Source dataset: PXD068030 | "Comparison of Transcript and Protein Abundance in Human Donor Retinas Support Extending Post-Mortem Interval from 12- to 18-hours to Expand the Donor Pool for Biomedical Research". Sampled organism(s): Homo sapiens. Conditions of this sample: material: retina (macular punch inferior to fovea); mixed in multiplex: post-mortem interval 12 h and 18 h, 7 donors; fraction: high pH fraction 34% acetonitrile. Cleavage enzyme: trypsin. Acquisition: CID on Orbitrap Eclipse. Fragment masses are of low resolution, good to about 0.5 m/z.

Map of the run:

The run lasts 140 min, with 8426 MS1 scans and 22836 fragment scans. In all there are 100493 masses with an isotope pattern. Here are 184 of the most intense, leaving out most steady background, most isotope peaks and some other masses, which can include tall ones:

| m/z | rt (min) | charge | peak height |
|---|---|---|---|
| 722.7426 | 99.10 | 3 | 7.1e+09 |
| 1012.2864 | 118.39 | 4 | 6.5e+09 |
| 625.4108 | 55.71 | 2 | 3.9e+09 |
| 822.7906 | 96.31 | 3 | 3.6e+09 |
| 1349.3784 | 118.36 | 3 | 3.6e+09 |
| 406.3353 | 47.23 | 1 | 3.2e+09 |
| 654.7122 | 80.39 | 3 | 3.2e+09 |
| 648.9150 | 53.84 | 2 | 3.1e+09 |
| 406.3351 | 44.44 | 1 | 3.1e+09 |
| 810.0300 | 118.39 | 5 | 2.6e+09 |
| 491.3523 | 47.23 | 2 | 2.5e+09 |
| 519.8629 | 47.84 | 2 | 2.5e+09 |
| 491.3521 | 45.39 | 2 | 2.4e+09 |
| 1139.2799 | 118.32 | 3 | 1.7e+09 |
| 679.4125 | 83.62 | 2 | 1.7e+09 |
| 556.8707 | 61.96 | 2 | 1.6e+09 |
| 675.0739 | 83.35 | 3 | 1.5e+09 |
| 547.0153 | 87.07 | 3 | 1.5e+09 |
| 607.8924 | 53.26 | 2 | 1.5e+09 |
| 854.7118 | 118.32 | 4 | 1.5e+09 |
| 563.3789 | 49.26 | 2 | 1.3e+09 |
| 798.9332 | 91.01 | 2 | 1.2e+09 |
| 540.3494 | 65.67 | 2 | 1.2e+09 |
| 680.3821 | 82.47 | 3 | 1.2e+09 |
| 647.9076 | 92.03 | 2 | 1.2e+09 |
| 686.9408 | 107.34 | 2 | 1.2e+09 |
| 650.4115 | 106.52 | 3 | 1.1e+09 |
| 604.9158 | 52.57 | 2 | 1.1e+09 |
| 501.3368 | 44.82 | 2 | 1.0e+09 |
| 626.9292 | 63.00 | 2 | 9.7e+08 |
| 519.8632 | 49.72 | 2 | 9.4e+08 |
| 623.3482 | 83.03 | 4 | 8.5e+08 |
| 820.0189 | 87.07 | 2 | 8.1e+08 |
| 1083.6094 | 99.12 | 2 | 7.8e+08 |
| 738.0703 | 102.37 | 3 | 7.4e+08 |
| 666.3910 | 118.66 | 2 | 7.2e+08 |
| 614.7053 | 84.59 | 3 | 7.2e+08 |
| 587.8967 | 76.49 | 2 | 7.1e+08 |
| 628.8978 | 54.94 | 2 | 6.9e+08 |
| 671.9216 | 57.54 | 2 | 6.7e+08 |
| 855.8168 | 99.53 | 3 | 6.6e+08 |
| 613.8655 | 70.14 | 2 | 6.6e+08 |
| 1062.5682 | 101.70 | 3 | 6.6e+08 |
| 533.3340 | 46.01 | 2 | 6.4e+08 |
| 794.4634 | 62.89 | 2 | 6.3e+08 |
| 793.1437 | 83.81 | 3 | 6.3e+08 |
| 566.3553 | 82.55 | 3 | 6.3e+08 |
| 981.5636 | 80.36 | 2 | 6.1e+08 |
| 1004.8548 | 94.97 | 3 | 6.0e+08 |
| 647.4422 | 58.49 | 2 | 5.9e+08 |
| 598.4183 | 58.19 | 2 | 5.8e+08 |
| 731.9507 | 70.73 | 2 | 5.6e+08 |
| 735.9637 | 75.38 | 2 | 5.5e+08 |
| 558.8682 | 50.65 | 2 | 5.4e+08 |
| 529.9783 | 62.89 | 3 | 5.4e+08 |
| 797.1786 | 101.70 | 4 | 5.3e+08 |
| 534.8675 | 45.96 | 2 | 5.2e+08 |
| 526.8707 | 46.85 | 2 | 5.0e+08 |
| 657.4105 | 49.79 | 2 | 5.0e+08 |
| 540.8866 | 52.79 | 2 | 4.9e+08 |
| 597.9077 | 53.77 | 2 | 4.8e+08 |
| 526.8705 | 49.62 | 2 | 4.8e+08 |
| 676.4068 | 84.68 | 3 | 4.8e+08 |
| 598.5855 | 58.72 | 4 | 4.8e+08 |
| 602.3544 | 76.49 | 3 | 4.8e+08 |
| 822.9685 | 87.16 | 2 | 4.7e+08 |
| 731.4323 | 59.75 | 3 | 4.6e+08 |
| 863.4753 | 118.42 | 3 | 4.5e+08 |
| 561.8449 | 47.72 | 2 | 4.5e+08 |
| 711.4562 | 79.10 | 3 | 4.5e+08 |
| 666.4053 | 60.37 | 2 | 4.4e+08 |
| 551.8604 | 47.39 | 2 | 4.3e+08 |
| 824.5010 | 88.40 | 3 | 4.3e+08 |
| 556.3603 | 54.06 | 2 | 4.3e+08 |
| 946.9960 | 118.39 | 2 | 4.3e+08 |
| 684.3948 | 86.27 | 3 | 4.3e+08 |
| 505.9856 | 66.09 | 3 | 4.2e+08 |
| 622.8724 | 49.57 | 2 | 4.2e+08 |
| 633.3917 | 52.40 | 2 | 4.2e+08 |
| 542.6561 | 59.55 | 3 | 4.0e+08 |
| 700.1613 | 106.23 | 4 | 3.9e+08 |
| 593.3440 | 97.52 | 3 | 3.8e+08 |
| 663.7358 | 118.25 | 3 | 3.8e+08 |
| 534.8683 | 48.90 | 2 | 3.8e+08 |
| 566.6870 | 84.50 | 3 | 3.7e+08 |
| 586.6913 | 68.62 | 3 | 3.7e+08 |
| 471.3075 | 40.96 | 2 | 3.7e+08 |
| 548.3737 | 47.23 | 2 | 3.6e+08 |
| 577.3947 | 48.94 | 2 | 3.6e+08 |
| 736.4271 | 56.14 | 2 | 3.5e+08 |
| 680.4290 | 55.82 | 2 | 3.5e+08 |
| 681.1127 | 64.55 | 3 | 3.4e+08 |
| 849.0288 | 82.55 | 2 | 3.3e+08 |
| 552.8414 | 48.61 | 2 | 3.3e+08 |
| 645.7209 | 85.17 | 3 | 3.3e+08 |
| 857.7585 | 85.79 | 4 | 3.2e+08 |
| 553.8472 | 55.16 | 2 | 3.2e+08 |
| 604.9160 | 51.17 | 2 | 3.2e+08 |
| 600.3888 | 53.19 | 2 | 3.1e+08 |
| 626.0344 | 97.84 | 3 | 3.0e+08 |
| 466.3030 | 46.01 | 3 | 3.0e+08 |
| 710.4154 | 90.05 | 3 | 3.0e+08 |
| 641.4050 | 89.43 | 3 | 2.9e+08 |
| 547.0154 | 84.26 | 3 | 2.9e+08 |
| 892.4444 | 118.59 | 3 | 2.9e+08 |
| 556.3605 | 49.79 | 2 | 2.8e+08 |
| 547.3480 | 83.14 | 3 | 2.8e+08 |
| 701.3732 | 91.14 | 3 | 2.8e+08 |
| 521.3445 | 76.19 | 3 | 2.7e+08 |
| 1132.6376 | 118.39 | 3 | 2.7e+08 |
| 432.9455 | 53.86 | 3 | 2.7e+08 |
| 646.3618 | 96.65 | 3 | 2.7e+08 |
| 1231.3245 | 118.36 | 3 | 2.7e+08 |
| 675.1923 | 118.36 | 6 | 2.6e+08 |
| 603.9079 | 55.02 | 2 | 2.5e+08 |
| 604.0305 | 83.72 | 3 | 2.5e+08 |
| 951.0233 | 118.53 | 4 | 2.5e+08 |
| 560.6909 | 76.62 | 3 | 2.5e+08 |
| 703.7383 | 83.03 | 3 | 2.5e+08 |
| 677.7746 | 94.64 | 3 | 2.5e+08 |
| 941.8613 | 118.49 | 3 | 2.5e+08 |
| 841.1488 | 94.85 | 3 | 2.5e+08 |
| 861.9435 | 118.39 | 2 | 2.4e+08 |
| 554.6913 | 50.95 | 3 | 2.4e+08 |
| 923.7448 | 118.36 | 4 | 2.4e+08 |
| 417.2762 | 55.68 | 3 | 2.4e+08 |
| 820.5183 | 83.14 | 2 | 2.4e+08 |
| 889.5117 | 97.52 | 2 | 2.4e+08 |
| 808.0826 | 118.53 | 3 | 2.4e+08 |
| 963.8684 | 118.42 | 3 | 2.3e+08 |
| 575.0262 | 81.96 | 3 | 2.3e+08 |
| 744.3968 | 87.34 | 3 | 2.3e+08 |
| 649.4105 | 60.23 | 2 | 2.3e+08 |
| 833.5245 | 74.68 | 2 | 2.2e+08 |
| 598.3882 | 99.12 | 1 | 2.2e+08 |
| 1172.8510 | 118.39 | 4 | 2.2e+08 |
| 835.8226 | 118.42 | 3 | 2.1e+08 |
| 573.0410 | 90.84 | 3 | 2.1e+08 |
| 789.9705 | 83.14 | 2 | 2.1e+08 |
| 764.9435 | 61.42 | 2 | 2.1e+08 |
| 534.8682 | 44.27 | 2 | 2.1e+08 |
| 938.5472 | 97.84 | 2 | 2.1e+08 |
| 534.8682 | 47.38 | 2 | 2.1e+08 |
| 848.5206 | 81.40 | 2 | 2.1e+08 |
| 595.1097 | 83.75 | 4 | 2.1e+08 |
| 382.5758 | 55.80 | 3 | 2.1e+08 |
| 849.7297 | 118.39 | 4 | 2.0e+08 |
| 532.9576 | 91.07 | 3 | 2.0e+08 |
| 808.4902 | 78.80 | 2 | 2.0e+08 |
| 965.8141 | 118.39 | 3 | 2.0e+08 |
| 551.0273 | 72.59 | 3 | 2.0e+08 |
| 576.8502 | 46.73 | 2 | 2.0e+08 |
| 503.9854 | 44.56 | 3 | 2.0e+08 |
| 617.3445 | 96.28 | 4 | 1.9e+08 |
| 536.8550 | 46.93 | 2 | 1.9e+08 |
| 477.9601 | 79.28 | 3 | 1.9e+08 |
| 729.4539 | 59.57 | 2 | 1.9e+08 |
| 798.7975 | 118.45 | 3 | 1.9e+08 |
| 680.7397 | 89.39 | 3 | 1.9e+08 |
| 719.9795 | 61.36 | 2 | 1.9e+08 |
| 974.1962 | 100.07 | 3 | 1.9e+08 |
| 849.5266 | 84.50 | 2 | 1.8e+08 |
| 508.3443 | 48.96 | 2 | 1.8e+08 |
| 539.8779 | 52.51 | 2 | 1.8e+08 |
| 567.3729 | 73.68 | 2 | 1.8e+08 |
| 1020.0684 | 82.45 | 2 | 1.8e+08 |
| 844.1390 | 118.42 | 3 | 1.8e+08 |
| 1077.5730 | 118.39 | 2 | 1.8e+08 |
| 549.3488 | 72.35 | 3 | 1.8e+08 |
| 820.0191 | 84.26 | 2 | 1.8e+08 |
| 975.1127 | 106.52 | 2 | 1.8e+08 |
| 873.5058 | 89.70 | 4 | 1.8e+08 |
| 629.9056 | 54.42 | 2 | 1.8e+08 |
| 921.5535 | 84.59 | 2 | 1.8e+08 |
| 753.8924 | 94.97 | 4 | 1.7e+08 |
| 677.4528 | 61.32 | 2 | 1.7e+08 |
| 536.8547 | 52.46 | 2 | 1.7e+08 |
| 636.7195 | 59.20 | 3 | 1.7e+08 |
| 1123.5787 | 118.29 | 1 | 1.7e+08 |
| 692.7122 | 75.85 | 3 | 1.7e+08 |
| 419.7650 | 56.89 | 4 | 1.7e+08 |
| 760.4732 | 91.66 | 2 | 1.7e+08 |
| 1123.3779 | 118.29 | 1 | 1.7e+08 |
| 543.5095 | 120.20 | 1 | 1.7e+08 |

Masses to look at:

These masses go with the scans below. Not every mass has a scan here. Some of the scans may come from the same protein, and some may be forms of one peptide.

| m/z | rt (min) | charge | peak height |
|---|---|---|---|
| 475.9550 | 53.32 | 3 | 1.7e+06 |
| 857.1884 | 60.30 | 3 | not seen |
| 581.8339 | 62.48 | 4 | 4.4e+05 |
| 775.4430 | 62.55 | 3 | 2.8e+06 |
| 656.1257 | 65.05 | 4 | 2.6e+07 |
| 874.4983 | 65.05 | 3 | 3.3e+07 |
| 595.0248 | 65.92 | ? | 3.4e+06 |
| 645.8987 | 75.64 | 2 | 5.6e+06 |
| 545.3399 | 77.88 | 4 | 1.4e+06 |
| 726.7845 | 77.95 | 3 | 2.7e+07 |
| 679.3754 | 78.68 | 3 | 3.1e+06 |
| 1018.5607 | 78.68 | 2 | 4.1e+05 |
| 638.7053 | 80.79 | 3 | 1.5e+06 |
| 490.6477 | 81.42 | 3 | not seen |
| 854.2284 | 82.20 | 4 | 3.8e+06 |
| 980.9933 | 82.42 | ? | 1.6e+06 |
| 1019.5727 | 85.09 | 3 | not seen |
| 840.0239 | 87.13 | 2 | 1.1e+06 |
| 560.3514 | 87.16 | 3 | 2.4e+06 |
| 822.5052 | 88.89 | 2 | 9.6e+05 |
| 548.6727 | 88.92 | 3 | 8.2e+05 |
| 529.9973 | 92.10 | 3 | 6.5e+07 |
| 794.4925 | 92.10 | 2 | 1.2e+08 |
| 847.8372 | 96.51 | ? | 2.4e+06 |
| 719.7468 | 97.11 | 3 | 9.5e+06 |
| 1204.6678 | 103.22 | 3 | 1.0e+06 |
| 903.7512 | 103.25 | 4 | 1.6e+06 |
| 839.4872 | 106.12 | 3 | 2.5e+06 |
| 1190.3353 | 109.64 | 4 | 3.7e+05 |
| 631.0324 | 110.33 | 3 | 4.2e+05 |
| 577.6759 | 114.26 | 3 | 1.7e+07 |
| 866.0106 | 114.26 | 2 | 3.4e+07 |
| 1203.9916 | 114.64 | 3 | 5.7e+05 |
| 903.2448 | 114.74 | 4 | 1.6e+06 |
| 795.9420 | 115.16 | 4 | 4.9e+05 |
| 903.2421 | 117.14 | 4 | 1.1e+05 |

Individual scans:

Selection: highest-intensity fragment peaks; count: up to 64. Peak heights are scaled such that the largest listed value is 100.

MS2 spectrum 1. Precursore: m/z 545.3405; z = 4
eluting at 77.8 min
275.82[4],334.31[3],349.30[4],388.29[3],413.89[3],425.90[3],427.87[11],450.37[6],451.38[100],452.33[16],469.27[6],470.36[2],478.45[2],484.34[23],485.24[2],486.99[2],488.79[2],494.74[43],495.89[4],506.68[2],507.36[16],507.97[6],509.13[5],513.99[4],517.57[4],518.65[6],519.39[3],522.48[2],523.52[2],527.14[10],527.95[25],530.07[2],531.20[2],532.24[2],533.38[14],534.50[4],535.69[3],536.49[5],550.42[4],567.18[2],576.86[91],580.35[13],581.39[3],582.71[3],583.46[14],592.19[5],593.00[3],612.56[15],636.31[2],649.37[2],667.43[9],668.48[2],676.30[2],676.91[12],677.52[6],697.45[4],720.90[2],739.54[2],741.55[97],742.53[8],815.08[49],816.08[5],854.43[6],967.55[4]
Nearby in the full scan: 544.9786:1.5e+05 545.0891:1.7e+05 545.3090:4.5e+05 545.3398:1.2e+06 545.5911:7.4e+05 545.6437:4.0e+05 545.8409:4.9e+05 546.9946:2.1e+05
Peak assignments: 451.38 y1, 452.33 y1 13C, 478.45 y5^2+, 507.36 b3^2+, 533.38 y2-NH3, 534.50 y2-NH3 13C, 550.42 y2, 583.46 y7^2+, 612.56 b5^2+, 676.91 b6^2+, 697.45 y3, 741.55 b7^2+, 815.08 b8^2+
Possible identities:
- [TMTpro]-LK[TMTpro]YPLEEFVK[TMTpro] (near certain, 99%)
Protein: 4-aminobutyrate aminotransferase, mitochondrial (ABAT, P80404)

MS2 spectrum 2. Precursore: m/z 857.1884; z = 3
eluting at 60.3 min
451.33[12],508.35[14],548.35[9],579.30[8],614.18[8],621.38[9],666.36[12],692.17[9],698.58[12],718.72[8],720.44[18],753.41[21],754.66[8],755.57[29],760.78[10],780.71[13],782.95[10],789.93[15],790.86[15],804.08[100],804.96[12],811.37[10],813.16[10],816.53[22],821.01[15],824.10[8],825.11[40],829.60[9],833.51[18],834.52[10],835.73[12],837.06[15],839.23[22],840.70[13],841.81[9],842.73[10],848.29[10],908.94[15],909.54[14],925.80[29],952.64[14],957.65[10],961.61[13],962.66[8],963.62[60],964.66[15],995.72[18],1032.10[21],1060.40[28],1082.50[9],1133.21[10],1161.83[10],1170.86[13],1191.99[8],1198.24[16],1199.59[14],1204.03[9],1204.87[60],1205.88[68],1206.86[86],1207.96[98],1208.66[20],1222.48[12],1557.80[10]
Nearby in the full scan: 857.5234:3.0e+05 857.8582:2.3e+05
Peak assignments: 451.33 y1, 508.35 y2, 579.30 y3, 621.38 b3, 666.36 y4, 698.58 y8^2+, 720.44 b4, 753.41 y5, 755.57 y9^2+, 804.08 b10^2+, 833.51 b5, 834.52 b5 13C, 840.70 y11^2+, 908.94 b12^2+, 925.80 y13^2+, 952.64 b13^2+, 961.61 b7, 962.66 b7 13C, 963.62 y7, 964.66 y7 13C, 1032.10 y15^2+ or b15^2+, 1060.40 b16^2+, 1082.50 y16^2+
Possible identities:
- [TMTpro]-TTNVLGAVNK[TMTpro]PLSSAGK[TMTpro] (near certain, 99%)
Protein: Sister chromatid cohesion protein PDS5 homolog B (PDS5B, Q9NTI5)

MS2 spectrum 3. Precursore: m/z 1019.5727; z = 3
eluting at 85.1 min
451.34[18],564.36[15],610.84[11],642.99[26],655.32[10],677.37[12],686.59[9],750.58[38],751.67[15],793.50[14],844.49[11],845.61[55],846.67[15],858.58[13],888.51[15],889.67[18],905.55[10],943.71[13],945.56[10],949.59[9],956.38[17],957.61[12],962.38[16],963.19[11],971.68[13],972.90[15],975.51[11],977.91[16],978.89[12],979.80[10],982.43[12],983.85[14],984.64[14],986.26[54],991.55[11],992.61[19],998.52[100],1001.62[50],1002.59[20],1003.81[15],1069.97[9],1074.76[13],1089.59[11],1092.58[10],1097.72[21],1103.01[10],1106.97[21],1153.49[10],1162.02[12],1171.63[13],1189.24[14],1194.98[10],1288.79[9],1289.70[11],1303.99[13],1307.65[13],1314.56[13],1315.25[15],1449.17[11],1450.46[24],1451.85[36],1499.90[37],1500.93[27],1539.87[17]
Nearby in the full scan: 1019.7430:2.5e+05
Peak assignments: 451.34 y1, 564.36 y2, 750.58 y11^2+, 793.50 b4, 845.61 y5, 846.67 y5 13C, 943.71 y15^2+, 998.52 y16-H2O^2+, 1097.72 b17-H2O^2+, 1171.63 b7, 1189.24 y19^2+, 1289.70 y9, 1303.99 b21^2+, 1499.90 y11, 1500.93 y11 13C
Possible identities:
- [TMTpro]-M[Oxidation]LDLYSQISSVPIGYSHPALLK[TMTpro] (near certain, 99%)
Protein: 4-aminobutyrate aminotransferase, mitochondrial (ABAT, P80404)

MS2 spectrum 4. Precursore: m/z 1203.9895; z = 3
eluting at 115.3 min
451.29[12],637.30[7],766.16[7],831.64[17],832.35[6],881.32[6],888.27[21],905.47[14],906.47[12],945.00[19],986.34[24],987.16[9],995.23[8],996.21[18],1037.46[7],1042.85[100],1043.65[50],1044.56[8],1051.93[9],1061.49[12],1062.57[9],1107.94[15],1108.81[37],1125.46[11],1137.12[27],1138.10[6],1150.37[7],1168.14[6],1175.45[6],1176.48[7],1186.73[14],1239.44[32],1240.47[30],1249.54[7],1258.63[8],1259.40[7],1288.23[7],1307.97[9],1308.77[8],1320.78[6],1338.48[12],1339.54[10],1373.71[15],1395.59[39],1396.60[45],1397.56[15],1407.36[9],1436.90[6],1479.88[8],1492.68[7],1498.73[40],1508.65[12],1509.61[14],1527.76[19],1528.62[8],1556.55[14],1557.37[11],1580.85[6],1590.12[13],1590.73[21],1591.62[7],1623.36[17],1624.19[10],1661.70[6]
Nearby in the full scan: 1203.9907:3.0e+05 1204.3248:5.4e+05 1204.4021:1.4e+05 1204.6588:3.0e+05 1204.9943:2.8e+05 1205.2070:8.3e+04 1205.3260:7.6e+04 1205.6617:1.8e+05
Peak assignments: 451.29 y1, 637.30 y3, 766.16 y4, 831.64 b14^2+, 881.32 y5, 888.27 b15^2+, 905.47 b6, 945.00 b16^2+, 995.23 b17^2+, 996.21 y6, 1042.85 b18-H2O^2+, 1051.93 b18^2+, 1061.49 b8, 1062.57 b8 13C, 1107.94 b19^2+, 1125.46 y7, 1137.12 b20^2+, 1175.45 b9, 1239.44 y8, 1240.47 y8 13C, 1307.97 b23^2+, 1338.48 y9, 1339.54 y9 13C, 1373.71 b11-NH3, 1395.59 y10, 1479.88 y26-H2O^2+, 1508.65 y11, 1661.70 b14
Possible identities:
- [TMTpro]-MVVTAVGVNSQTGIILTLLGVNEDDEGEK[TMTpro] (near certain, 99%)
Protein: Plasma membrane calcium-transporting ATPase 4 (ATP2B4, P23634)

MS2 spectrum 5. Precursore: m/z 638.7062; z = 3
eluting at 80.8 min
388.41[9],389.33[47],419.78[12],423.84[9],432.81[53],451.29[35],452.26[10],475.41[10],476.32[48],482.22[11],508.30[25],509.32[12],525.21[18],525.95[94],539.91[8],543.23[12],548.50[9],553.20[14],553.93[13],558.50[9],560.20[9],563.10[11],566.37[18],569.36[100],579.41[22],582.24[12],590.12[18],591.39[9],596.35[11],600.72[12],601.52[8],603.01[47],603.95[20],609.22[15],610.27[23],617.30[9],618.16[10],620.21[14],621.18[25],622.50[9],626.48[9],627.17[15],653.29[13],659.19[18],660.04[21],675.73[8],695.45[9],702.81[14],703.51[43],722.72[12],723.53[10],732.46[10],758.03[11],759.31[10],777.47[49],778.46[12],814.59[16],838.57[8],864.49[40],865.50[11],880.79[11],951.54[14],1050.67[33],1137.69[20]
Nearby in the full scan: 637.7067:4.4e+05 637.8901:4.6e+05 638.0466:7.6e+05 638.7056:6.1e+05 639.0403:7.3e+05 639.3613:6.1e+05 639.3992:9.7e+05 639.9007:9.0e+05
Peak assignments: 389.33 y4^2+, 432.81 y5^2+, 451.29 y1, 452.26 y1 13C, 476.32 b5^2+, 482.22 y6^2+, 525.95 b6^2+, 566.37 y2, 569.36 b7^2+, 618.16 b8^2+, 732.46 b10^2+, 777.47 y4, 778.46 y4 13C, 838.57 b4, 864.49 y5, 865.50 y5 13C, 951.54 b5, 1050.67 b6, 1137.69 b7
Possible identities:
- [TMTpro]-C[Carbamidomethyl]FILLVSPNDK[TMTpro] (near certain, 99%)
Protein: Zinc transporter ZIP12 (SLC39A12, Q504Y0)

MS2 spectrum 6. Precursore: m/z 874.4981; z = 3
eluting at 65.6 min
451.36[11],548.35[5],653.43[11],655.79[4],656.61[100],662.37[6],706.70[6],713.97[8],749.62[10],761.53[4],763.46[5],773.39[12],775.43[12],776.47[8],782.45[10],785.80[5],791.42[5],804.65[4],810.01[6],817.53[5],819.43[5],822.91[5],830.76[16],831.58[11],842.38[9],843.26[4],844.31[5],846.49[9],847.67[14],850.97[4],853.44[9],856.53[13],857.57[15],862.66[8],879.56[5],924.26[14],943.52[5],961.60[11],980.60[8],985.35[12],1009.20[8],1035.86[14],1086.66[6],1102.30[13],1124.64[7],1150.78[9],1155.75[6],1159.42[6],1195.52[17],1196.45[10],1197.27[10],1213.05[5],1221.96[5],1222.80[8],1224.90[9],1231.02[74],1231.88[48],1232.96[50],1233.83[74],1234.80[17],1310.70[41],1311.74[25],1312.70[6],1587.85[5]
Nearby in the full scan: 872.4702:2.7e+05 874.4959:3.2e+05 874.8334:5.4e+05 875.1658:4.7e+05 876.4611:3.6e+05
Peak assignments: 451.36 y1, 653.43 y3, 655.79 b9^2+, 656.61 y6^2+, 662.37 b3, 713.97 y7^2+, 749.62 y8^2+, 775.43 b4, 782.45 y4, 879.56 y5, 924.26 y11^2+, 943.52 b6-H2O, 961.60 b6, 980.60 y12^2+, 985.35 b12^2+, 1009.20 y13^2+, 1035.86 b13^2+, 1102.30 y14^2+, 1124.64 b7, 1195.52 b8, 1196.45 b8 13C, 1310.70 b9
Possible identities:
- [TMTpro]-NWGLSVYADK[TMTpro]PETTK[TMTpro] (near certain, 99%)
Protein: Alpha-1-acid glycoprotein 1 (ORM1, P02763)

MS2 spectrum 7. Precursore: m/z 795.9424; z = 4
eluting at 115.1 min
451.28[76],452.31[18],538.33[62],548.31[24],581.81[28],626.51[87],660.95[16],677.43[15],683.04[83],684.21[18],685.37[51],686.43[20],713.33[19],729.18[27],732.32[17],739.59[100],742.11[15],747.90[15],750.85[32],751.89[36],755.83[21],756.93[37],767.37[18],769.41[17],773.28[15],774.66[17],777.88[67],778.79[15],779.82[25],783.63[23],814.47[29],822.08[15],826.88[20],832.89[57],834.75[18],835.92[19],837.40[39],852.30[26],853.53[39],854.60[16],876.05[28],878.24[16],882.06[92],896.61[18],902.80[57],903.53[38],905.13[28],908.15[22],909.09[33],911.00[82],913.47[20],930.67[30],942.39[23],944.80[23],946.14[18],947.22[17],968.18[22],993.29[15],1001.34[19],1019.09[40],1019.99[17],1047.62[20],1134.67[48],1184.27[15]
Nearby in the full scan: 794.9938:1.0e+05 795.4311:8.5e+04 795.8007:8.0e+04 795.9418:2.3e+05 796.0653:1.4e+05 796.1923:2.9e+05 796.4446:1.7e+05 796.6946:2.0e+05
Peak assignments: 451.28 y1, 452.31 y1 13C, 538.33 y2, 548.31 b3, 685.37 y3, 686.43 y3 13C, 739.59 b12^2+, 814.47 y4, 852.30 y12^2+, 853.53 b14^2+, 902.80 b15^2+, 909.09 y13^2+, 913.47 y5, 1001.34 y15^2+, 1019.09 b17-H2O^2+, 1134.67 b19^2+, 1184.27 b20^2+
Possible identities:
- [TMTpro]-DAGLGVYSLALLNNVSYNVVEFSK[TMTpro] (very likely, 90%)
Protein: Cleavage and polyadenylation specificity factor subunit 2 (CPSF2, Q9P2I0)

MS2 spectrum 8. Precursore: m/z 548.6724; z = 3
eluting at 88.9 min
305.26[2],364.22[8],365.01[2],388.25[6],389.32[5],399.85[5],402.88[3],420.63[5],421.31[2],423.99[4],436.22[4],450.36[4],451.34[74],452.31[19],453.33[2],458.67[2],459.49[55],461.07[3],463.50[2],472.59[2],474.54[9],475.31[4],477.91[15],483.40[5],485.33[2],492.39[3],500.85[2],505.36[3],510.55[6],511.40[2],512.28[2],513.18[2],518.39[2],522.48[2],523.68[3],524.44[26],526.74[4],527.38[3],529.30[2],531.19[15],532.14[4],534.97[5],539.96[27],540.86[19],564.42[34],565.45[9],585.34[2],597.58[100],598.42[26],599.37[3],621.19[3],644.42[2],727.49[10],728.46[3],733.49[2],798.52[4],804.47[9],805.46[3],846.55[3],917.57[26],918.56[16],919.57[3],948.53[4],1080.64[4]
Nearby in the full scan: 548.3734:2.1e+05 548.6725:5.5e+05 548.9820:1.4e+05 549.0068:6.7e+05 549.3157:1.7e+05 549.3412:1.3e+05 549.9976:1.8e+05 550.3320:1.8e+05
Peak assignments: 364.22 y3^2+, 402.88 b4^2+, 451.34 y1, 452.31 y1 13C, 459.49 b5^2+, 485.33 y5^2+, 564.42 y2, 565.45 y2 13C, 597.58 b7^2+, 727.49 y3, 728.46 y3 13C, 804.47 b4, 805.46 b4 13C, 917.57 b5, 918.56 b5 13C, 1080.64 b6
Possible identities:
- [TMTpro]-LAWELYLK[TMTpro] (near certain, 98%)
Protein: Intraflagellar transport protein 56 (IFT56, A0AVF1)

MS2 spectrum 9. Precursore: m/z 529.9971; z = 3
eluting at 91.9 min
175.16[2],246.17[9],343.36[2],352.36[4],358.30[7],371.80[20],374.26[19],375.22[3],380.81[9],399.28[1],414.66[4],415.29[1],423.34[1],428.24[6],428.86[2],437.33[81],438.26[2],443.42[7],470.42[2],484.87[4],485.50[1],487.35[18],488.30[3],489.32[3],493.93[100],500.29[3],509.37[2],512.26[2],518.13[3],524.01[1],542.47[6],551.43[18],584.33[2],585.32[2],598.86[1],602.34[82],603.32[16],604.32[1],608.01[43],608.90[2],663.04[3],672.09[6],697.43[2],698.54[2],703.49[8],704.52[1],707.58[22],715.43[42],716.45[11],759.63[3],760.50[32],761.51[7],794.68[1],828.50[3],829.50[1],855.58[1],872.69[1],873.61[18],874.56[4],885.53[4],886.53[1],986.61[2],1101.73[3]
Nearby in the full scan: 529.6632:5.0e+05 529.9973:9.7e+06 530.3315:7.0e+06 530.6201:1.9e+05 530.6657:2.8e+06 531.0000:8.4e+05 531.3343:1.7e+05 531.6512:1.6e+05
Peak assignments: 175.16 y1, 246.17 y2, 358.30 y6^2+, 374.26 y3, 375.22 y3 13C, 380.81 b5^2+, 437.33 b6^2+, 443.42 y8^2+, 487.35 y4, 488.30 y4 13C, 489.32 b2, 493.93 y9^2+ or b7^2+, 551.43 b8^2+, 585.32 y5-NH3, 602.34 y5, 603.32 y5 13C, 608.01 b9^2+, 663.04 b10-H2O^2+, 672.09 b10^2+, 703.49 b4, 704.52 b4 13C, 707.58 b11^2+, 715.43 y6, 716.45 y6 13C, 760.50 b5, 761.51 b5 13C, 828.50 y7, 829.50 y7 13C, 873.61 b6, 874.56 b6 13C, 885.53 y8, 886.53 y8 13C, 1101.73 b8
Possible identities:
- [TMTpro]-ALLTGLLDLQAR (near certain, 99%)
Protein: 4-aminobutyrate aminotransferase, mitochondrial (ABAT, P80404)

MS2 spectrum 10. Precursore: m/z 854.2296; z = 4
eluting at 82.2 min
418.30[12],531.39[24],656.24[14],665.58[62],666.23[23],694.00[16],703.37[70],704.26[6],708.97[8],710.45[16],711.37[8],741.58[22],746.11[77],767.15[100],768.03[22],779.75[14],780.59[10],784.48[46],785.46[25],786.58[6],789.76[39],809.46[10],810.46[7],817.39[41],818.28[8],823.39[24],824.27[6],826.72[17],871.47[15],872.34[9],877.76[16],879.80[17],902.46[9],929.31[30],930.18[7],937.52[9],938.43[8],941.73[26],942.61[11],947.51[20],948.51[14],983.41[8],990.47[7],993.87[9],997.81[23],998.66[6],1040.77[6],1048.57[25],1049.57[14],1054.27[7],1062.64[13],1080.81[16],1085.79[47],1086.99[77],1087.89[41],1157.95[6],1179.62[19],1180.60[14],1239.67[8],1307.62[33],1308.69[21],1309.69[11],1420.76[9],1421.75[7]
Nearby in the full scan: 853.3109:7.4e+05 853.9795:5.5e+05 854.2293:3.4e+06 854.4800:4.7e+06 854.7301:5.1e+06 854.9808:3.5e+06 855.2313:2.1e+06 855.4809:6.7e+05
Peak assignments: 665.58 b11^3+, 703.37 b12^3+, 710.45 b3, 711.37 b3 13C, 746.11 b13^3+, 767.15 b7^2+, 779.75 y13^2+, 784.48 y7, 785.46 y7 13C, 789.76 b14^3+, 809.46 b4, 823.39 b15^3+, 826.72 y18^3+, 877.76 b16^3+, 879.80 b9^2+, 902.46 y20^3+, 929.31 b10^2+, 937.52 b5, 941.73 y16^2+, 947.51 y8, 948.51 y8 13C, 990.47 b19^3+, 997.81 b11^2+, 1048.57 y9, 1049.57 y9 13C, 1054.27 b12^2+, 1080.81 b22^3+, 1157.95 y17^2+, 1179.62 y10, 1180.60 y10 13C, 1239.67 y18^2+, 1307.62 y11, 1308.69 y11 13C, 1420.76 y12, 1421.75 y12 13C
Possible identities:
- [TMTpro]-YLEVQYK[TMTpro]PQVHIQMTYPLQGLTR (near certain, 99%)
Protein: Cell adhesion molecule 1 (CADM1, Q9BY67)

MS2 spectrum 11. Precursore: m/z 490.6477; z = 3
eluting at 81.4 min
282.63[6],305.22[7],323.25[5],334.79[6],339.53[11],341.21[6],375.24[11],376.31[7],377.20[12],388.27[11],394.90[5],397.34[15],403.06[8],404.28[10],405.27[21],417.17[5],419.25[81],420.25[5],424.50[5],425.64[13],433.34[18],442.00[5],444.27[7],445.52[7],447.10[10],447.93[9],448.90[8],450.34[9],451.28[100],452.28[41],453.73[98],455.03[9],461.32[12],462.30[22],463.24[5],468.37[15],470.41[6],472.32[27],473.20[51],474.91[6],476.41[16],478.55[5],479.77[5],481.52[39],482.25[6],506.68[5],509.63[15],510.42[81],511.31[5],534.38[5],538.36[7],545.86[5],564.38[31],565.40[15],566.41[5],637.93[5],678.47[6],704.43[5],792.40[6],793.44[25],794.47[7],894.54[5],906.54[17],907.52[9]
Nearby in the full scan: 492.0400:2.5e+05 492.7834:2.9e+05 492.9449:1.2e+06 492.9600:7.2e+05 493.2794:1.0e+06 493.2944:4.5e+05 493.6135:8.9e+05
Peak assignments: 433.34 y1-H2O, 451.28 y1, 453.73 b5^2+ or y5^2+, 564.38 y2, 678.47 b3, 793.44 b4, 794.47 b4 13C, 906.54 b5, 907.52 b5 13C
Possible identities:
- [TMTpro]-M[Oxidation]ILDLLK[TMTpro] (likely, 80%)
- [TMTpro]-M[Oxidation]LLDILK[TMTpro] (long shot, 20%)
Mass alone cannot separate the I and L versions.
Protein: Programmed cell death protein 4 (PDCD4, Q53EL6) (or a close relative)

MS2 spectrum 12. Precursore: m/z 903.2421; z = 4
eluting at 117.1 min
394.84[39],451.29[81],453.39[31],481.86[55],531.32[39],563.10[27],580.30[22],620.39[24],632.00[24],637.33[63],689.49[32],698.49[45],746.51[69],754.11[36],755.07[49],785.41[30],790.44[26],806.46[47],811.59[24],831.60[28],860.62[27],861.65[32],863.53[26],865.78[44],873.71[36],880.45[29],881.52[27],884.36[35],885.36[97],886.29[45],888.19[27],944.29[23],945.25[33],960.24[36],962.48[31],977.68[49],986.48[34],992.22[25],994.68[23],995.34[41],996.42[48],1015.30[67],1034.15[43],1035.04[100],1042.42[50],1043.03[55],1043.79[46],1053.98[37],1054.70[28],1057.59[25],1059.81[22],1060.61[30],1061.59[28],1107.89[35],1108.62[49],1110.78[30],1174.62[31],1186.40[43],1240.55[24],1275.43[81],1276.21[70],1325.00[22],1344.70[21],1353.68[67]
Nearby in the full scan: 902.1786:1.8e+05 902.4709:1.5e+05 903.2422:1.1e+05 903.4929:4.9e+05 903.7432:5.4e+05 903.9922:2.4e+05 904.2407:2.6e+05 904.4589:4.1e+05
The same neutral mass as scan 4, in a different charge state, but 2 min later. Shared peaks include that scan's b14^2+, b15^2+, b17^2+, y1, y3 and y6.
Peak assignments: 451.29 y1, 580.30 y2, 620.39 y8^2+ or y3-NH3, 632.00 b10^2+, 637.33 y3, 806.46 b5, 811.59 y12^2+, 831.60 b14^2+, 863.53 y5-H2O, 888.19 b15^2+, 962.48 b7, 995.34 b17^2+, 996.42 y6, 1059.81 y17^2+, 1108.62 b19^2+, 1110.78 y18^2+, 1174.62 y19^2+, 1186.40 b21^2+, 1275.43 y21^2+, 1325.00 y22^2+, 1344.70 y23-NH3^2+ or y23-H2O^2+, 1353.68 y23^2+
Possible identities:
- [TMTpro]-MVVTAVGVNSQTGIILTLLGVNEDDEGEK[TMTpro] (near certain, 99%)
Protein: Plasma membrane calcium-transporting ATPase 4 (ATP2B4, P23634)

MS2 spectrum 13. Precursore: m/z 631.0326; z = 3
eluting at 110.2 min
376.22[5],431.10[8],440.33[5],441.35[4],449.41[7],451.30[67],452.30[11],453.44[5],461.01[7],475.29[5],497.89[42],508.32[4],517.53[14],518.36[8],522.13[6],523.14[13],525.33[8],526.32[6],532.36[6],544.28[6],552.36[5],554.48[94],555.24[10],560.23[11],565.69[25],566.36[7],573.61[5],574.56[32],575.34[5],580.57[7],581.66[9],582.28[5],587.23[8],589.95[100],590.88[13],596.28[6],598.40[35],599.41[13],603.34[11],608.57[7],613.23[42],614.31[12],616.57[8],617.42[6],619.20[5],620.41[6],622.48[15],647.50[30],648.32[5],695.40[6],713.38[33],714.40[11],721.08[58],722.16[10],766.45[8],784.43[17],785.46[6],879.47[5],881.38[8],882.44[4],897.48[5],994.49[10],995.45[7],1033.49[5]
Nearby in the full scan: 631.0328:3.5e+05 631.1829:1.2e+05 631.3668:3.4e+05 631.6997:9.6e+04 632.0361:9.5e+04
Peak assignments: 449.41 y5^2+, 451.30 y1, 452.30 y1 13C, 497.89 b6^2+, 532.36 b2, 554.48 b7^2+, 589.95 b8^2+, 598.40 y2, 599.41 y2 13C, 647.50 b9^2+, 695.40 y3-H2O, 713.38 y3, 714.40 y3 13C, 721.08 b10^2+, 784.43 y4, 785.46 y4 13C, 879.47 y5-H2O, 881.38 b5, 882.44 b5 13C, 897.48 y5, 994.49 b6, 995.45 b6 13C
Possible identities:
- [TMTpro]-NIFSDILADFK[TMTpro] (near certain, 99%)
Protein: 4-aminobutyrate aminotransferase, mitochondrial (ABAT, P80404)

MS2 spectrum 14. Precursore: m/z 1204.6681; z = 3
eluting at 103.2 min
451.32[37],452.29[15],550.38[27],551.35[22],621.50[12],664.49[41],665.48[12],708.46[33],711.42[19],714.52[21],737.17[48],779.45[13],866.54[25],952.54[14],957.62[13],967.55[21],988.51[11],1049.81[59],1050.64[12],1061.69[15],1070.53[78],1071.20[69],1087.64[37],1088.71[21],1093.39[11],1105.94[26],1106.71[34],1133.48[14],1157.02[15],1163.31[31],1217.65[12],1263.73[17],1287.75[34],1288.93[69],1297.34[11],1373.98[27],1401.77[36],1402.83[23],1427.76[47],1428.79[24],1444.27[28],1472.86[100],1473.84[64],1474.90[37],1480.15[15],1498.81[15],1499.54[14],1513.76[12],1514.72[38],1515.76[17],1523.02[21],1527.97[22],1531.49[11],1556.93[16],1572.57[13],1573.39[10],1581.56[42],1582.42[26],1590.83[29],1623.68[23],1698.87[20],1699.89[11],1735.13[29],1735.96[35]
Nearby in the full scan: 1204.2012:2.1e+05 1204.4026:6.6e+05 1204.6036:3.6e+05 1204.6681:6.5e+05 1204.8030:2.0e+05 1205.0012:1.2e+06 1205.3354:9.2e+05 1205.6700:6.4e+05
Peak assignments: 451.32 y1, 550.38 y2, 621.50 y3, 664.49 b3, 665.48 b3 13C, 708.46 y4, 714.52 y11^2+, 779.45 y5, 866.54 y6, 957.62 y16^2+, 967.55 y7, 988.51 b6, 1049.81 b17^2+, 1061.69 y18-H2O^2+, 1070.53 y18^2+, 1087.64 b7, 1088.71 b7 13C, 1093.39 b18^2+, 1105.94 y19^2+, 1163.31 y20^2+, 1217.65 y9, 1287.75 b9, 1373.98 b23^2+, 1401.77 b10, 1402.83 b10 13C, 1427.76 y11, 1428.79 y11 13C, 1472.86 b11, 1473.84 b11 13C, 1514.72 y12, 1515.76 y12 13C, 1531.49 y27^2+, 1581.56 b28^2+, 1698.87 b13, 1699.89 b13 13C
Possible identities:
- [TMTpro]-FVLPLNVSLNAPEGDNLSPLSYTSASAVK[TMTpro] (near certain, 99%)
Protein: Carotenoid-cleaving dioxygenase, mitochondrial (BCO2, Q9BYV7)

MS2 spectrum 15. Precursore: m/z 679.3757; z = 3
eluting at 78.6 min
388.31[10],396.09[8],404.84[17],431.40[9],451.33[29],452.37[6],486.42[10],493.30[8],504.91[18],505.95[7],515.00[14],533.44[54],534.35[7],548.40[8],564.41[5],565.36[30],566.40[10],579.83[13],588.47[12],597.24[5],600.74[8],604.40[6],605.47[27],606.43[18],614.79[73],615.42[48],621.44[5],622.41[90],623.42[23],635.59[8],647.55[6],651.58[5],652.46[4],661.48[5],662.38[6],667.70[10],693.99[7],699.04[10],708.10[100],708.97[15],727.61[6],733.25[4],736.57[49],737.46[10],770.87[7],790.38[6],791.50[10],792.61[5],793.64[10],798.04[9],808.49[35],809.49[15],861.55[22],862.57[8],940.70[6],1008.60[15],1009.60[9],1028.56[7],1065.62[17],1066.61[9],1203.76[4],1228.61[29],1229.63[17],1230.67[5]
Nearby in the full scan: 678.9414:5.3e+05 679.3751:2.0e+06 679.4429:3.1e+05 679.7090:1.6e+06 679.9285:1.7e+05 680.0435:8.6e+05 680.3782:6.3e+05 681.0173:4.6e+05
Peak assignments: 404.84 y4^2+, 431.40 b6^2+, 451.33 y1, 452.37 y1 13C, 486.42 y5^2+, 493.30 b2, 504.91 b7^2+, 515.00 y6^2+, 533.44 b8^2+, 548.40 y2-NH3, 565.36 y2, 566.40 y2 13C, 588.47 y7^2+, 604.40 y3-H2O, 614.79 b9^2+, 622.41 y3, 623.42 y3 13C, 699.04 b10-H2O^2+, 708.10 b10^2+, 736.57 b11^2+, 790.38 y4-H2O, 791.50 y4-NH3, 792.61 y4-NH3 13C, 793.64 b12^2+, 808.49 y4, 809.49 y4 13C, 861.55 b6, 862.57 b6 13C, 1008.60 b7, 1009.60 b7 13C, 1028.56 y6, 1065.62 b8, 1066.61 b8 13C, 1228.61 b9, 1229.63 b9 13C
Possible identities:
- [TMTpro]-STPTGLFGYWGNK[TMTpro] (near certain, 99%)
Protein: Inositol polyphosphate 5-phosphatase K (INPP5K, Q9BT40)

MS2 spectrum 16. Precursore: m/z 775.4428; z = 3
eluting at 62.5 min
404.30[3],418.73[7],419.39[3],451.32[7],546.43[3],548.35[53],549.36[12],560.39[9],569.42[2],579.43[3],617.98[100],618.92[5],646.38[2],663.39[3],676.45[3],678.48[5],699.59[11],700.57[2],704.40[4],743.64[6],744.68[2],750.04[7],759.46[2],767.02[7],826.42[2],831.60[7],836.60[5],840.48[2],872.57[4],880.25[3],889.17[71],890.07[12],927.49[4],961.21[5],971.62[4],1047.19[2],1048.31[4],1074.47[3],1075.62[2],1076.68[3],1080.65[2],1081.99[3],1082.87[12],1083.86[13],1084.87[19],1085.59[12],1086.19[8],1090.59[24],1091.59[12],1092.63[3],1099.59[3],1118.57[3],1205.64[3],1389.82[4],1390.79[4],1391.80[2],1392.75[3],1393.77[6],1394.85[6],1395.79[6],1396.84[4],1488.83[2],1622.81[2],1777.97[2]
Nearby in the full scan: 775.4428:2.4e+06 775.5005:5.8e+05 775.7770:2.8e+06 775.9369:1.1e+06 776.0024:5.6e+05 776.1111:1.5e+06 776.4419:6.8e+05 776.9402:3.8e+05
Peak assignments: 404.30 b1, 451.32 y1, 548.35 y2, 549.36 y2 13C, 560.39 b4^2+, 617.98 b5^2+, 646.38 y3-NH3, 663.39 y3, 699.59 b6^2+, 750.04 b7^2+, 826.42 y4, 831.60 b8^2+, 836.60 b2, 889.17 b9^2+, 927.49 y5, 961.21 y10^2+, 1090.59 y6, 1091.59 y6 13C, 1205.64 y7, 1488.83 y9
Possible identities:
- [TMTpro]-VK[TMTpro]PWN[Deamidated]YTYDPK[TMTpro] (near certain, 98%)
Protein: Glycogenin-1 (GYG1, P46976)

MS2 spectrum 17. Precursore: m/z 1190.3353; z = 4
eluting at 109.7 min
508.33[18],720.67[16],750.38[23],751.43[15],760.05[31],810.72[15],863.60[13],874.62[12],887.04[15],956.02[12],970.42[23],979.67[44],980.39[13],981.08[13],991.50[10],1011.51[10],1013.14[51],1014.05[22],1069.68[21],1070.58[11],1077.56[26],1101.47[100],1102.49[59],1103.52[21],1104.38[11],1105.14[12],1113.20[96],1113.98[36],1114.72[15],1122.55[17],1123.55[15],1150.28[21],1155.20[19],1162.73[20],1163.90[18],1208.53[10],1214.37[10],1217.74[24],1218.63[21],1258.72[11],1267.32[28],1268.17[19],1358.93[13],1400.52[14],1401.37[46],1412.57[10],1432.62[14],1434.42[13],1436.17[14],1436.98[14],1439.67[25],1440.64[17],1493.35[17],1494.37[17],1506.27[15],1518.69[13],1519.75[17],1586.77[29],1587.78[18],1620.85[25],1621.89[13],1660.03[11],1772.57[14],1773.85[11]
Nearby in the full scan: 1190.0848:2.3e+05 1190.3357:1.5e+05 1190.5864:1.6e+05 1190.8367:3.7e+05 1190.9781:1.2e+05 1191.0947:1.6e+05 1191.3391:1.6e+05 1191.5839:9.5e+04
Peak assignments: 508.33 y2, 750.38 y4, 760.05 y11^2+, 863.60 y5, 874.62 y13^2+, 956.02 y14^2+, 970.42 b6, 979.67 b14^2+, 991.50 y6, 1013.14 y15^2+, 1069.68 y16^2+, 1101.47 b7, 1102.49 b7 13C, 1113.20 y17^2+, 1122.55 y7, 1123.55 y7 13C, 1162.73 y18^2+, 1208.53 b18-H2O^2+, 1217.74 b18^2+, 1267.32 b19^2+, 1400.52 y22^2+, 1436.17 y23^2+, 1439.67 b10, 1440.64 b10 13C, 1493.35 y24^2+, 1518.69 y11, 1586.77 b11, 1587.78 b11 13C, 1660.03 y26^2+ or b26-H2O^2+, 1773.85 b28-H2O^2+
Possible identities:
- [TMTpro]-VDSSNYMPQIFWNAGC[Carbamidomethyl]QMVSLNYQTPDLAMQLNQGK[TMTpro] isolated at M+1 (likely, 80%)
Protein: 1-phosphatidylinositol 4,5-bisphosphate phosphodiesterase beta-4 (PLCB4, Q15147), if the peptide is right

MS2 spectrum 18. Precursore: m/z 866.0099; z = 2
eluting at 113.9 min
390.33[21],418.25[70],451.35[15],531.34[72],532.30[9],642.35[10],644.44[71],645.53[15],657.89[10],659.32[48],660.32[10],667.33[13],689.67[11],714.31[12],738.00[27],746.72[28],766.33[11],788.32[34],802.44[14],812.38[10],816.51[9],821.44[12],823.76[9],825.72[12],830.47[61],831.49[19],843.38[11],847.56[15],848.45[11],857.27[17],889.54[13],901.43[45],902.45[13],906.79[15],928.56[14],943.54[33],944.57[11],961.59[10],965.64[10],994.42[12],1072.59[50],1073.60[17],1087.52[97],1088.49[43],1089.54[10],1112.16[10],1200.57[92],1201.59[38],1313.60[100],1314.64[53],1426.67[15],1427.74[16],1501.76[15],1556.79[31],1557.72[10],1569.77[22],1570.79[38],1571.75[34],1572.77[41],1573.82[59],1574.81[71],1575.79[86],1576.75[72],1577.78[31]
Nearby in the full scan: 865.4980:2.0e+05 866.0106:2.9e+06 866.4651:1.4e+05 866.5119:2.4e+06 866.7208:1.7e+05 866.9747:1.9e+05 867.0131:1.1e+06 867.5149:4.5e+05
Peak assignments: 390.33 a1, 418.25 b1, 451.35 y7^2+, 531.34 b2, 532.30 b2 13C, 642.35 y5-NH3, 644.44 b3, 645.53 b3 13C, 659.32 y5, 660.32 y5 13C, 788.32 y6, 802.44 a4, 812.38 b4-H2O, 830.47 b4, 831.49 b4 13C, 857.27 prec-H2O^2+, 901.43 y7, 902.45 y7 13C, 943.54 b5, 944.57 b5 13C, 1072.59 b6, 1073.60 b6 13C, 1087.52 y8, 1088.49 y8 13C, 1200.57 y9, 1201.59 y9 13C, 1313.60 y10, 1427.74 b9, 1556.79 b10, 1557.72 b10 13C
Possible identities:
- [TMTpro]-LLLWLEQNLER (near certain, 99%)
Protein: Cyclic nucleotide-gated channel beta-1 (CNGB1, Q14028)

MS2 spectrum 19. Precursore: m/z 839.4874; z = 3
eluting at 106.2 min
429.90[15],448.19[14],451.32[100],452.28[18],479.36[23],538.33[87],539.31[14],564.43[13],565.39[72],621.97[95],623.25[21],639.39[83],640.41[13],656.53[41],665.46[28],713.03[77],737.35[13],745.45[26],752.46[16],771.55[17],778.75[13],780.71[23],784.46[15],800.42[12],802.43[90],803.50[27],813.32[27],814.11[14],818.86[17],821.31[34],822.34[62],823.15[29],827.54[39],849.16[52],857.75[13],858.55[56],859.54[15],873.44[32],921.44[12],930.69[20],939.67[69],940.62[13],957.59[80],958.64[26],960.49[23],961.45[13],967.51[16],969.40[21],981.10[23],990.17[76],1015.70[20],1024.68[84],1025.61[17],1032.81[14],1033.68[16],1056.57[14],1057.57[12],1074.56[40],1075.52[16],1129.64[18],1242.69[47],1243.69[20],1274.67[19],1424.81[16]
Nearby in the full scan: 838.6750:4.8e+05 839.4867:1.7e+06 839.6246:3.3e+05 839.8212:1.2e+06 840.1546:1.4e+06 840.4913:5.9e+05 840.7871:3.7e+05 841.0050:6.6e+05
Peak assignments: 451.32 y1, 452.28 y1 13C, 538.33 y2, 539.31 y2 13C, 621.97 b9^2+, 639.39 y3, 640.41 y3 13C, 656.53 b10-H2O^2+, 665.46 b10^2+, 713.03 b11-H2O^2+, 745.45 b4, 771.55 y12-H2O^2+, 780.71 y12^2+, 784.46 y4-H2O, 802.43 y4, 803.50 y4 13C, 822.34 b13^2+, 849.16 b14-H2O^2+, 858.55 b5, 859.54 b5 13C, 873.44 y5, 930.69 b15-H2O^2+, 939.67 b15^2+, 957.59 b6, 958.64 b6 13C, 960.49 y6, 961.45 y6 13C, 981.10 b16-H2O^2+, 990.17 b16^2+, 1024.68 b17-H2O^2+, 1033.68 b17^2+, 1056.57 y7-H2O, 1074.56 y7, 1075.52 y7 13C, 1129.64 b8, 1242.69 b9, 1243.69 b9 13C, 1274.67 y9, 1424.81 b11-H2O
Possible identities:
- [TMTpro]-VLDLIVN[Deamidated]GISINSAYTSK[TMTpro] (very likely, 95%)
Protein: Plasma membrane calcium-transporting ATPase 4 (ATP2B4, P23634)

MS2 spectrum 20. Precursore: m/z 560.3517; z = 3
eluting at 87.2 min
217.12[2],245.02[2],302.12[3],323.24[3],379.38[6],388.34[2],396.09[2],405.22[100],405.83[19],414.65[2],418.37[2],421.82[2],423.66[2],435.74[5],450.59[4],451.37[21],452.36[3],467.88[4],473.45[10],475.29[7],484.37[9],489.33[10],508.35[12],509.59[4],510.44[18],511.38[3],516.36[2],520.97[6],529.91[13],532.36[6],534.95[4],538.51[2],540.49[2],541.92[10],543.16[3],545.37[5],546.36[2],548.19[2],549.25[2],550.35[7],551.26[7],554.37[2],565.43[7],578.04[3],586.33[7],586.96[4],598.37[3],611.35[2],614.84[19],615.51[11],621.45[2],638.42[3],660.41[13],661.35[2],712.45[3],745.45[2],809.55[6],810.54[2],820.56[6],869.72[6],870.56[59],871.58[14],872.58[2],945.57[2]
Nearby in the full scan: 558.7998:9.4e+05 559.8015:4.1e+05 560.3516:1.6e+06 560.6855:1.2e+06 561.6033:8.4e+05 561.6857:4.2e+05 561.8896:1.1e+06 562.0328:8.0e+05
Peak assignments: 405.22 y5^2+, 418.37 b1, 451.37 y1, 452.36 y1 13C, 484.37 b6^2+, 508.35 y2, 510.44 y7^2+, 565.43 y3, 614.84 b9^2+, 660.41 b3, 661.35 b3 13C, 712.45 y4, 809.55 y5, 810.54 y5 13C, 870.56 b5, 871.58 b5 13C
Possible identities:
- [TMTpro]-IEIPLPFGGK[TMTpro] (near certain, 99%)
Protein: Apolipoprotein B-100 (APOB, P04114)

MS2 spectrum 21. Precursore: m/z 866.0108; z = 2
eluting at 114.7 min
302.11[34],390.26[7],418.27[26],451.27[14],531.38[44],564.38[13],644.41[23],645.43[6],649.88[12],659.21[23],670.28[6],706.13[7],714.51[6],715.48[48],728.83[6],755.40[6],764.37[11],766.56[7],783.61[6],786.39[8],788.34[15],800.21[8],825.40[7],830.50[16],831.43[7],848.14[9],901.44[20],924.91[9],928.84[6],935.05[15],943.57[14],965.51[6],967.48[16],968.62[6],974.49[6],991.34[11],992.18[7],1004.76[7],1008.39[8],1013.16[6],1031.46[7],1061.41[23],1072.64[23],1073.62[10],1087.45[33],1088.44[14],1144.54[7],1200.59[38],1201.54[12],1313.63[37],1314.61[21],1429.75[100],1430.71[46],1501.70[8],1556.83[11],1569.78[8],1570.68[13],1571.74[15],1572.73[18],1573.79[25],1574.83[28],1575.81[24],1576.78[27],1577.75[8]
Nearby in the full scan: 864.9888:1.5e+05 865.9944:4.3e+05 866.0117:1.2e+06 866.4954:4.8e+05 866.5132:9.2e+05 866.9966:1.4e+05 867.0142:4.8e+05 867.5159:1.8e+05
Same precursor as scan 18. Recurring here: that scan's b10, y5, y6, y7, y7^2+, y8, y9 and y10.
Peak assignments: 390.26 a1, 418.27 b1, 451.27 y7^2+, 531.38 b2, 644.41 b3, 645.43 b3 13C, 659.21 y5, 788.34 y6, 830.50 b4, 831.43 b4 13C, 901.44 y7, 943.57 b5, 1072.64 b6, 1073.62 b6 13C, 1087.45 y8, 1088.44 y8 13C, 1200.59 y9, 1201.54 y9 13C, 1313.63 y10, 1314.61 y10 13C, 1556.83 b10
Possible identities:
- [TMTpro]-LLLWLEQNLER (near certain, 99%)
Protein: Cyclic nucleotide-gated channel beta-1 (CNGB1, Q14028)

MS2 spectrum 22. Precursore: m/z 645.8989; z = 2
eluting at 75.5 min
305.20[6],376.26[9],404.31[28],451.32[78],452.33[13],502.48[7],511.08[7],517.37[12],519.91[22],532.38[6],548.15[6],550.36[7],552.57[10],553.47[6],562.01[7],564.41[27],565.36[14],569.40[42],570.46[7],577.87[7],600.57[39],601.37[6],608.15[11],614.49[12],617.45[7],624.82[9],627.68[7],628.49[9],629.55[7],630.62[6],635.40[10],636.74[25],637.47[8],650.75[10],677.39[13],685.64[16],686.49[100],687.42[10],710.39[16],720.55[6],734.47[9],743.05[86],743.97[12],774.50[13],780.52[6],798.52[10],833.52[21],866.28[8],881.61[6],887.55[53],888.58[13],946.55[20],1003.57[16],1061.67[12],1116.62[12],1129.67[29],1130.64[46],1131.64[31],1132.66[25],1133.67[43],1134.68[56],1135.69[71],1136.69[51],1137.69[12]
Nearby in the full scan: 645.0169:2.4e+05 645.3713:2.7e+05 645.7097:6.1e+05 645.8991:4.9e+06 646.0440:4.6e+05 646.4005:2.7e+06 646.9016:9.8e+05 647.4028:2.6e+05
Peak assignments: 376.26 a1, 404.31 b1, 517.37 b2, 614.49 y6, 677.39 b3, 734.47 b4, 774.50 y7, 833.52 b5, 887.55 y8, 888.58 y8 13C, 946.55 b6, 1003.57 b7, 1116.62 b8
Possible identities:
- [TMTpro]-VLC[Carbamidomethyl]GVLGLR (likely, 75%)
- [TMTpro]-VLC[Carbamidomethyl]GVIGLR (long shot, 15%)
Mass alone cannot separate the I and L versions.
Protein: Adenylate cyclase type 1 (ADCY1, Q08828) (or a close relative)

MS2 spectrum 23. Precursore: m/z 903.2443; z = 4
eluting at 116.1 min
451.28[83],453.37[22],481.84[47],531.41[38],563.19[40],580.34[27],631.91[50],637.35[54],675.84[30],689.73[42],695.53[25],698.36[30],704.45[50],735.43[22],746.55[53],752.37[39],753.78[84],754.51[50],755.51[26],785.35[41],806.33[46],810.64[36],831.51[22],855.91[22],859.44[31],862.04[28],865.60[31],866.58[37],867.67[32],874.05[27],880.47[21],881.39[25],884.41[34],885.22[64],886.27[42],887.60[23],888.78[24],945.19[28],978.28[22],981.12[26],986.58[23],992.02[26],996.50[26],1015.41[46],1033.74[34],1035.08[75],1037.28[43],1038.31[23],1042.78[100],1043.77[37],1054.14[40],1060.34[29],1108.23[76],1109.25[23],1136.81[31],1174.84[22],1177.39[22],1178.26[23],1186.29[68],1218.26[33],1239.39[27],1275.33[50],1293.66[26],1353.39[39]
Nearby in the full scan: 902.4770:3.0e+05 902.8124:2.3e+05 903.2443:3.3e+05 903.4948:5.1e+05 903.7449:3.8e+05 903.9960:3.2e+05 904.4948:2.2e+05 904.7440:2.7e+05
The same neutral mass as scan 4, at another charge. The peaks in common include scan 4's b14^2+, b19^2+, b20^2+, y1, y3, y5, y6 and y8.
Peak assignments: 451.28 y1, 453.37 b6^2+, 580.34 y2, 637.35 y3, 698.36 y10^2+, 735.43 b4, 806.33 b5, 831.51 b14^2+, 862.04 y13^2+, 881.39 y5, 887.60 b6-H2O, 996.50 y6, 1042.78 b18-H2O^2+, 1060.34 y17^2+, 1108.23 b19^2+, 1136.81 b20^2+, 1174.84 y19^2+, 1177.39 b21-H2O^2+, 1186.29 b21^2+, 1218.26 y20^2+, 1239.39 y8, 1275.33 y21^2+, 1353.39 y23^2+
Possible identities:
- [TMTpro]-MVVTAVGVNSQTGIILTLLGVNEDDEGEK[TMTpro] (near certain, 99%)
Protein: Plasma membrane calcium-transporting ATPase 4 (ATP2B4, P23634)

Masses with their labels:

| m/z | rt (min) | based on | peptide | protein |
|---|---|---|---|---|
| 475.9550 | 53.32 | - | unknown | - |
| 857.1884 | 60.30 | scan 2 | [TMTpro]-TTNVLGAVNK[TMTpro]PLSSAGK[TMTpro] | PDS5B |
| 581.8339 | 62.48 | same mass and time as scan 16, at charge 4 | [TMTpro]-VK[TMTpro]PWN[Deamidated]YTYDPK[TMTpro] | GYG1 |
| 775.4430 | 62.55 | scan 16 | [TMTpro]-VK[TMTpro]PWN[Deamidated]YTYDPK[TMTpro] | GYG1 |
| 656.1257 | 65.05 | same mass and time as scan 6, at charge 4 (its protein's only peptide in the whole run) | [TMTpro]-NWGLSVYADK[TMTpro]PETTK[TMTpro] | ORM1 (rests on one peptide) |
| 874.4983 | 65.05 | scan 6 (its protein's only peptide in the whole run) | [TMTpro]-NWGLSVYADK[TMTpro]PETTK[TMTpro] | ORM1 (rests on one peptide) |
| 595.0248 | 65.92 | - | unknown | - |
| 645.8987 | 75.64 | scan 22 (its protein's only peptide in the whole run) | [TMTpro]-VLC[Carbamidomethyl]GVLGLR (I or L uncertain) | ADCY1 (or a close relative) (rests on one peptide) |
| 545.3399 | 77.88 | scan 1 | [TMTpro]-LK[TMTpro]YPLEEFVK[TMTpro] | ABAT |
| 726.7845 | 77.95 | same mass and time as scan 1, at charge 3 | [TMTpro]-LK[TMTpro]YPLEEFVK[TMTpro] | ABAT |
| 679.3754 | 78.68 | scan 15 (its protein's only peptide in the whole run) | [TMTpro]-STPTGLFGYWGNK[TMTpro] | INPP5K (rests on one peptide) |
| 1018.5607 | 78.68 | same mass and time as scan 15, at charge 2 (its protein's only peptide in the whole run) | [TMTpro]-STPTGLFGYWGNK[TMTpro] | INPP5K (rests on one peptide) |
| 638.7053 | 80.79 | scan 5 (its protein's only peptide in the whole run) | [TMTpro]-C[Carbamidomethyl]FILLVSPNDK[TMTpro] | SLC39A12 (rests on one peptide) |
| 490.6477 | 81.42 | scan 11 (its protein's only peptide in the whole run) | [TMTpro]-M[Oxidation]ILDLLK[TMTpro] (I or L uncertain) | PDCD4 (or a close relative) (rests on one peptide) |
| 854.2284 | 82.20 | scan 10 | [TMTpro]-YLEVQYK[TMTpro]PQVHIQMTYPLQGLTR | CADM1 |
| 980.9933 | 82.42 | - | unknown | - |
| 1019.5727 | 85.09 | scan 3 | [TMTpro]-M[Oxidation]LDLYSQISSVPIGYSHPALLK[TMTpro] | ABAT |
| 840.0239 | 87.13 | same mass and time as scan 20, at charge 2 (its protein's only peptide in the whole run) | [TMTpro]-IEIPLPFGGK[TMTpro] | APOB (rests on one peptide) |
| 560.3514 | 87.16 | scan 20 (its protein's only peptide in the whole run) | [TMTpro]-IEIPLPFGGK[TMTpro] | APOB (rests on one peptide) |
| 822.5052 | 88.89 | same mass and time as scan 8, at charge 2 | [TMTpro]-LAWELYLK[TMTpro] | IFT56 |
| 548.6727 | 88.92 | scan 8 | [TMTpro]-LAWELYLK[TMTpro] | IFT56 |
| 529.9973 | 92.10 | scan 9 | [TMTpro]-ALLTGLLDLQAR | ABAT |
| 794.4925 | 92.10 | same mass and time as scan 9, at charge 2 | [TMTpro]-ALLTGLLDLQAR | ABAT |
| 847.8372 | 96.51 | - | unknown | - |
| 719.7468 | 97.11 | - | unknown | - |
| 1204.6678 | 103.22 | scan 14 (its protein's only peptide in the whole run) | [TMTpro]-FVLPLNVSLNAPEGDNLSPLSYTSASAVK[TMTpro] | BCO2 (rests on one peptide) |
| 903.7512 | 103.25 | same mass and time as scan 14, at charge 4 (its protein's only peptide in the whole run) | [TMTpro]-FVLPLNVSLNAPEGDNLSPLSYTSASAVK[TMTpro] | BCO2 (rests on one peptide) |
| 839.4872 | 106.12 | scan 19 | [TMTpro]-VLDLIVN[Deamidated]GISINSAYTSK[TMTpro] | ATP2B4 |
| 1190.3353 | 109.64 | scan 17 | [TMTpro]-VDSSNYMPQIFWNAGC[Carbamidomethyl]QMVSLNYQTPDLAMQLNQGK[TMTpro] isolated at M+1 (uncertain) | PLCB4, if the peptide is right |
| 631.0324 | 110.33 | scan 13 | [TMTpro]-NIFSDILADFK[TMTpro] | ABAT |
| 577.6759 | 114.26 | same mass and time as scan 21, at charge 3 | [TMTpro]-LLLWLEQNLER | CNGB1 |
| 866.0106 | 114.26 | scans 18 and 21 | [TMTpro]-LLLWLEQNLER | CNGB1 |
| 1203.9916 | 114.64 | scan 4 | [TMTpro]-MVVTAVGVNSQTGIILTLLGVNEDDEGEK[TMTpro] | ATP2B4 |
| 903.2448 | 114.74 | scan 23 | [TMTpro]-MVVTAVGVNSQTGIILTLLGVNEDDEGEK[TMTpro] | ATP2B4 |
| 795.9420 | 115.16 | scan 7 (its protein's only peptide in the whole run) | [TMTpro]-DAGLGVYSLALLNNVSYNVVEFSK[TMTpro] | CPSF2 (rests on one peptide) |
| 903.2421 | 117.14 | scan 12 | [TMTpro]-MVVTAVGVNSQTGIILTLLGVNEDDEGEK[TMTpro] | ATP2B4 |

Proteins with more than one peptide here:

- Scans 1, 3, 9 and 13: 4 peptides of 4-aminobutyrate aminotransferase, mitochondrial (ABAT, P80404). These scans cover residues 93-114, 251-260, 414-425 and 490-500 of its 500 residues.
- Scans 4, 12, 19 and 23: 2 peptides of Plasma membrane calcium-transporting ATPase 4 (ATP2B4, P23634). These scans cover residues 269-297 and 500-517 of its 1241 residues.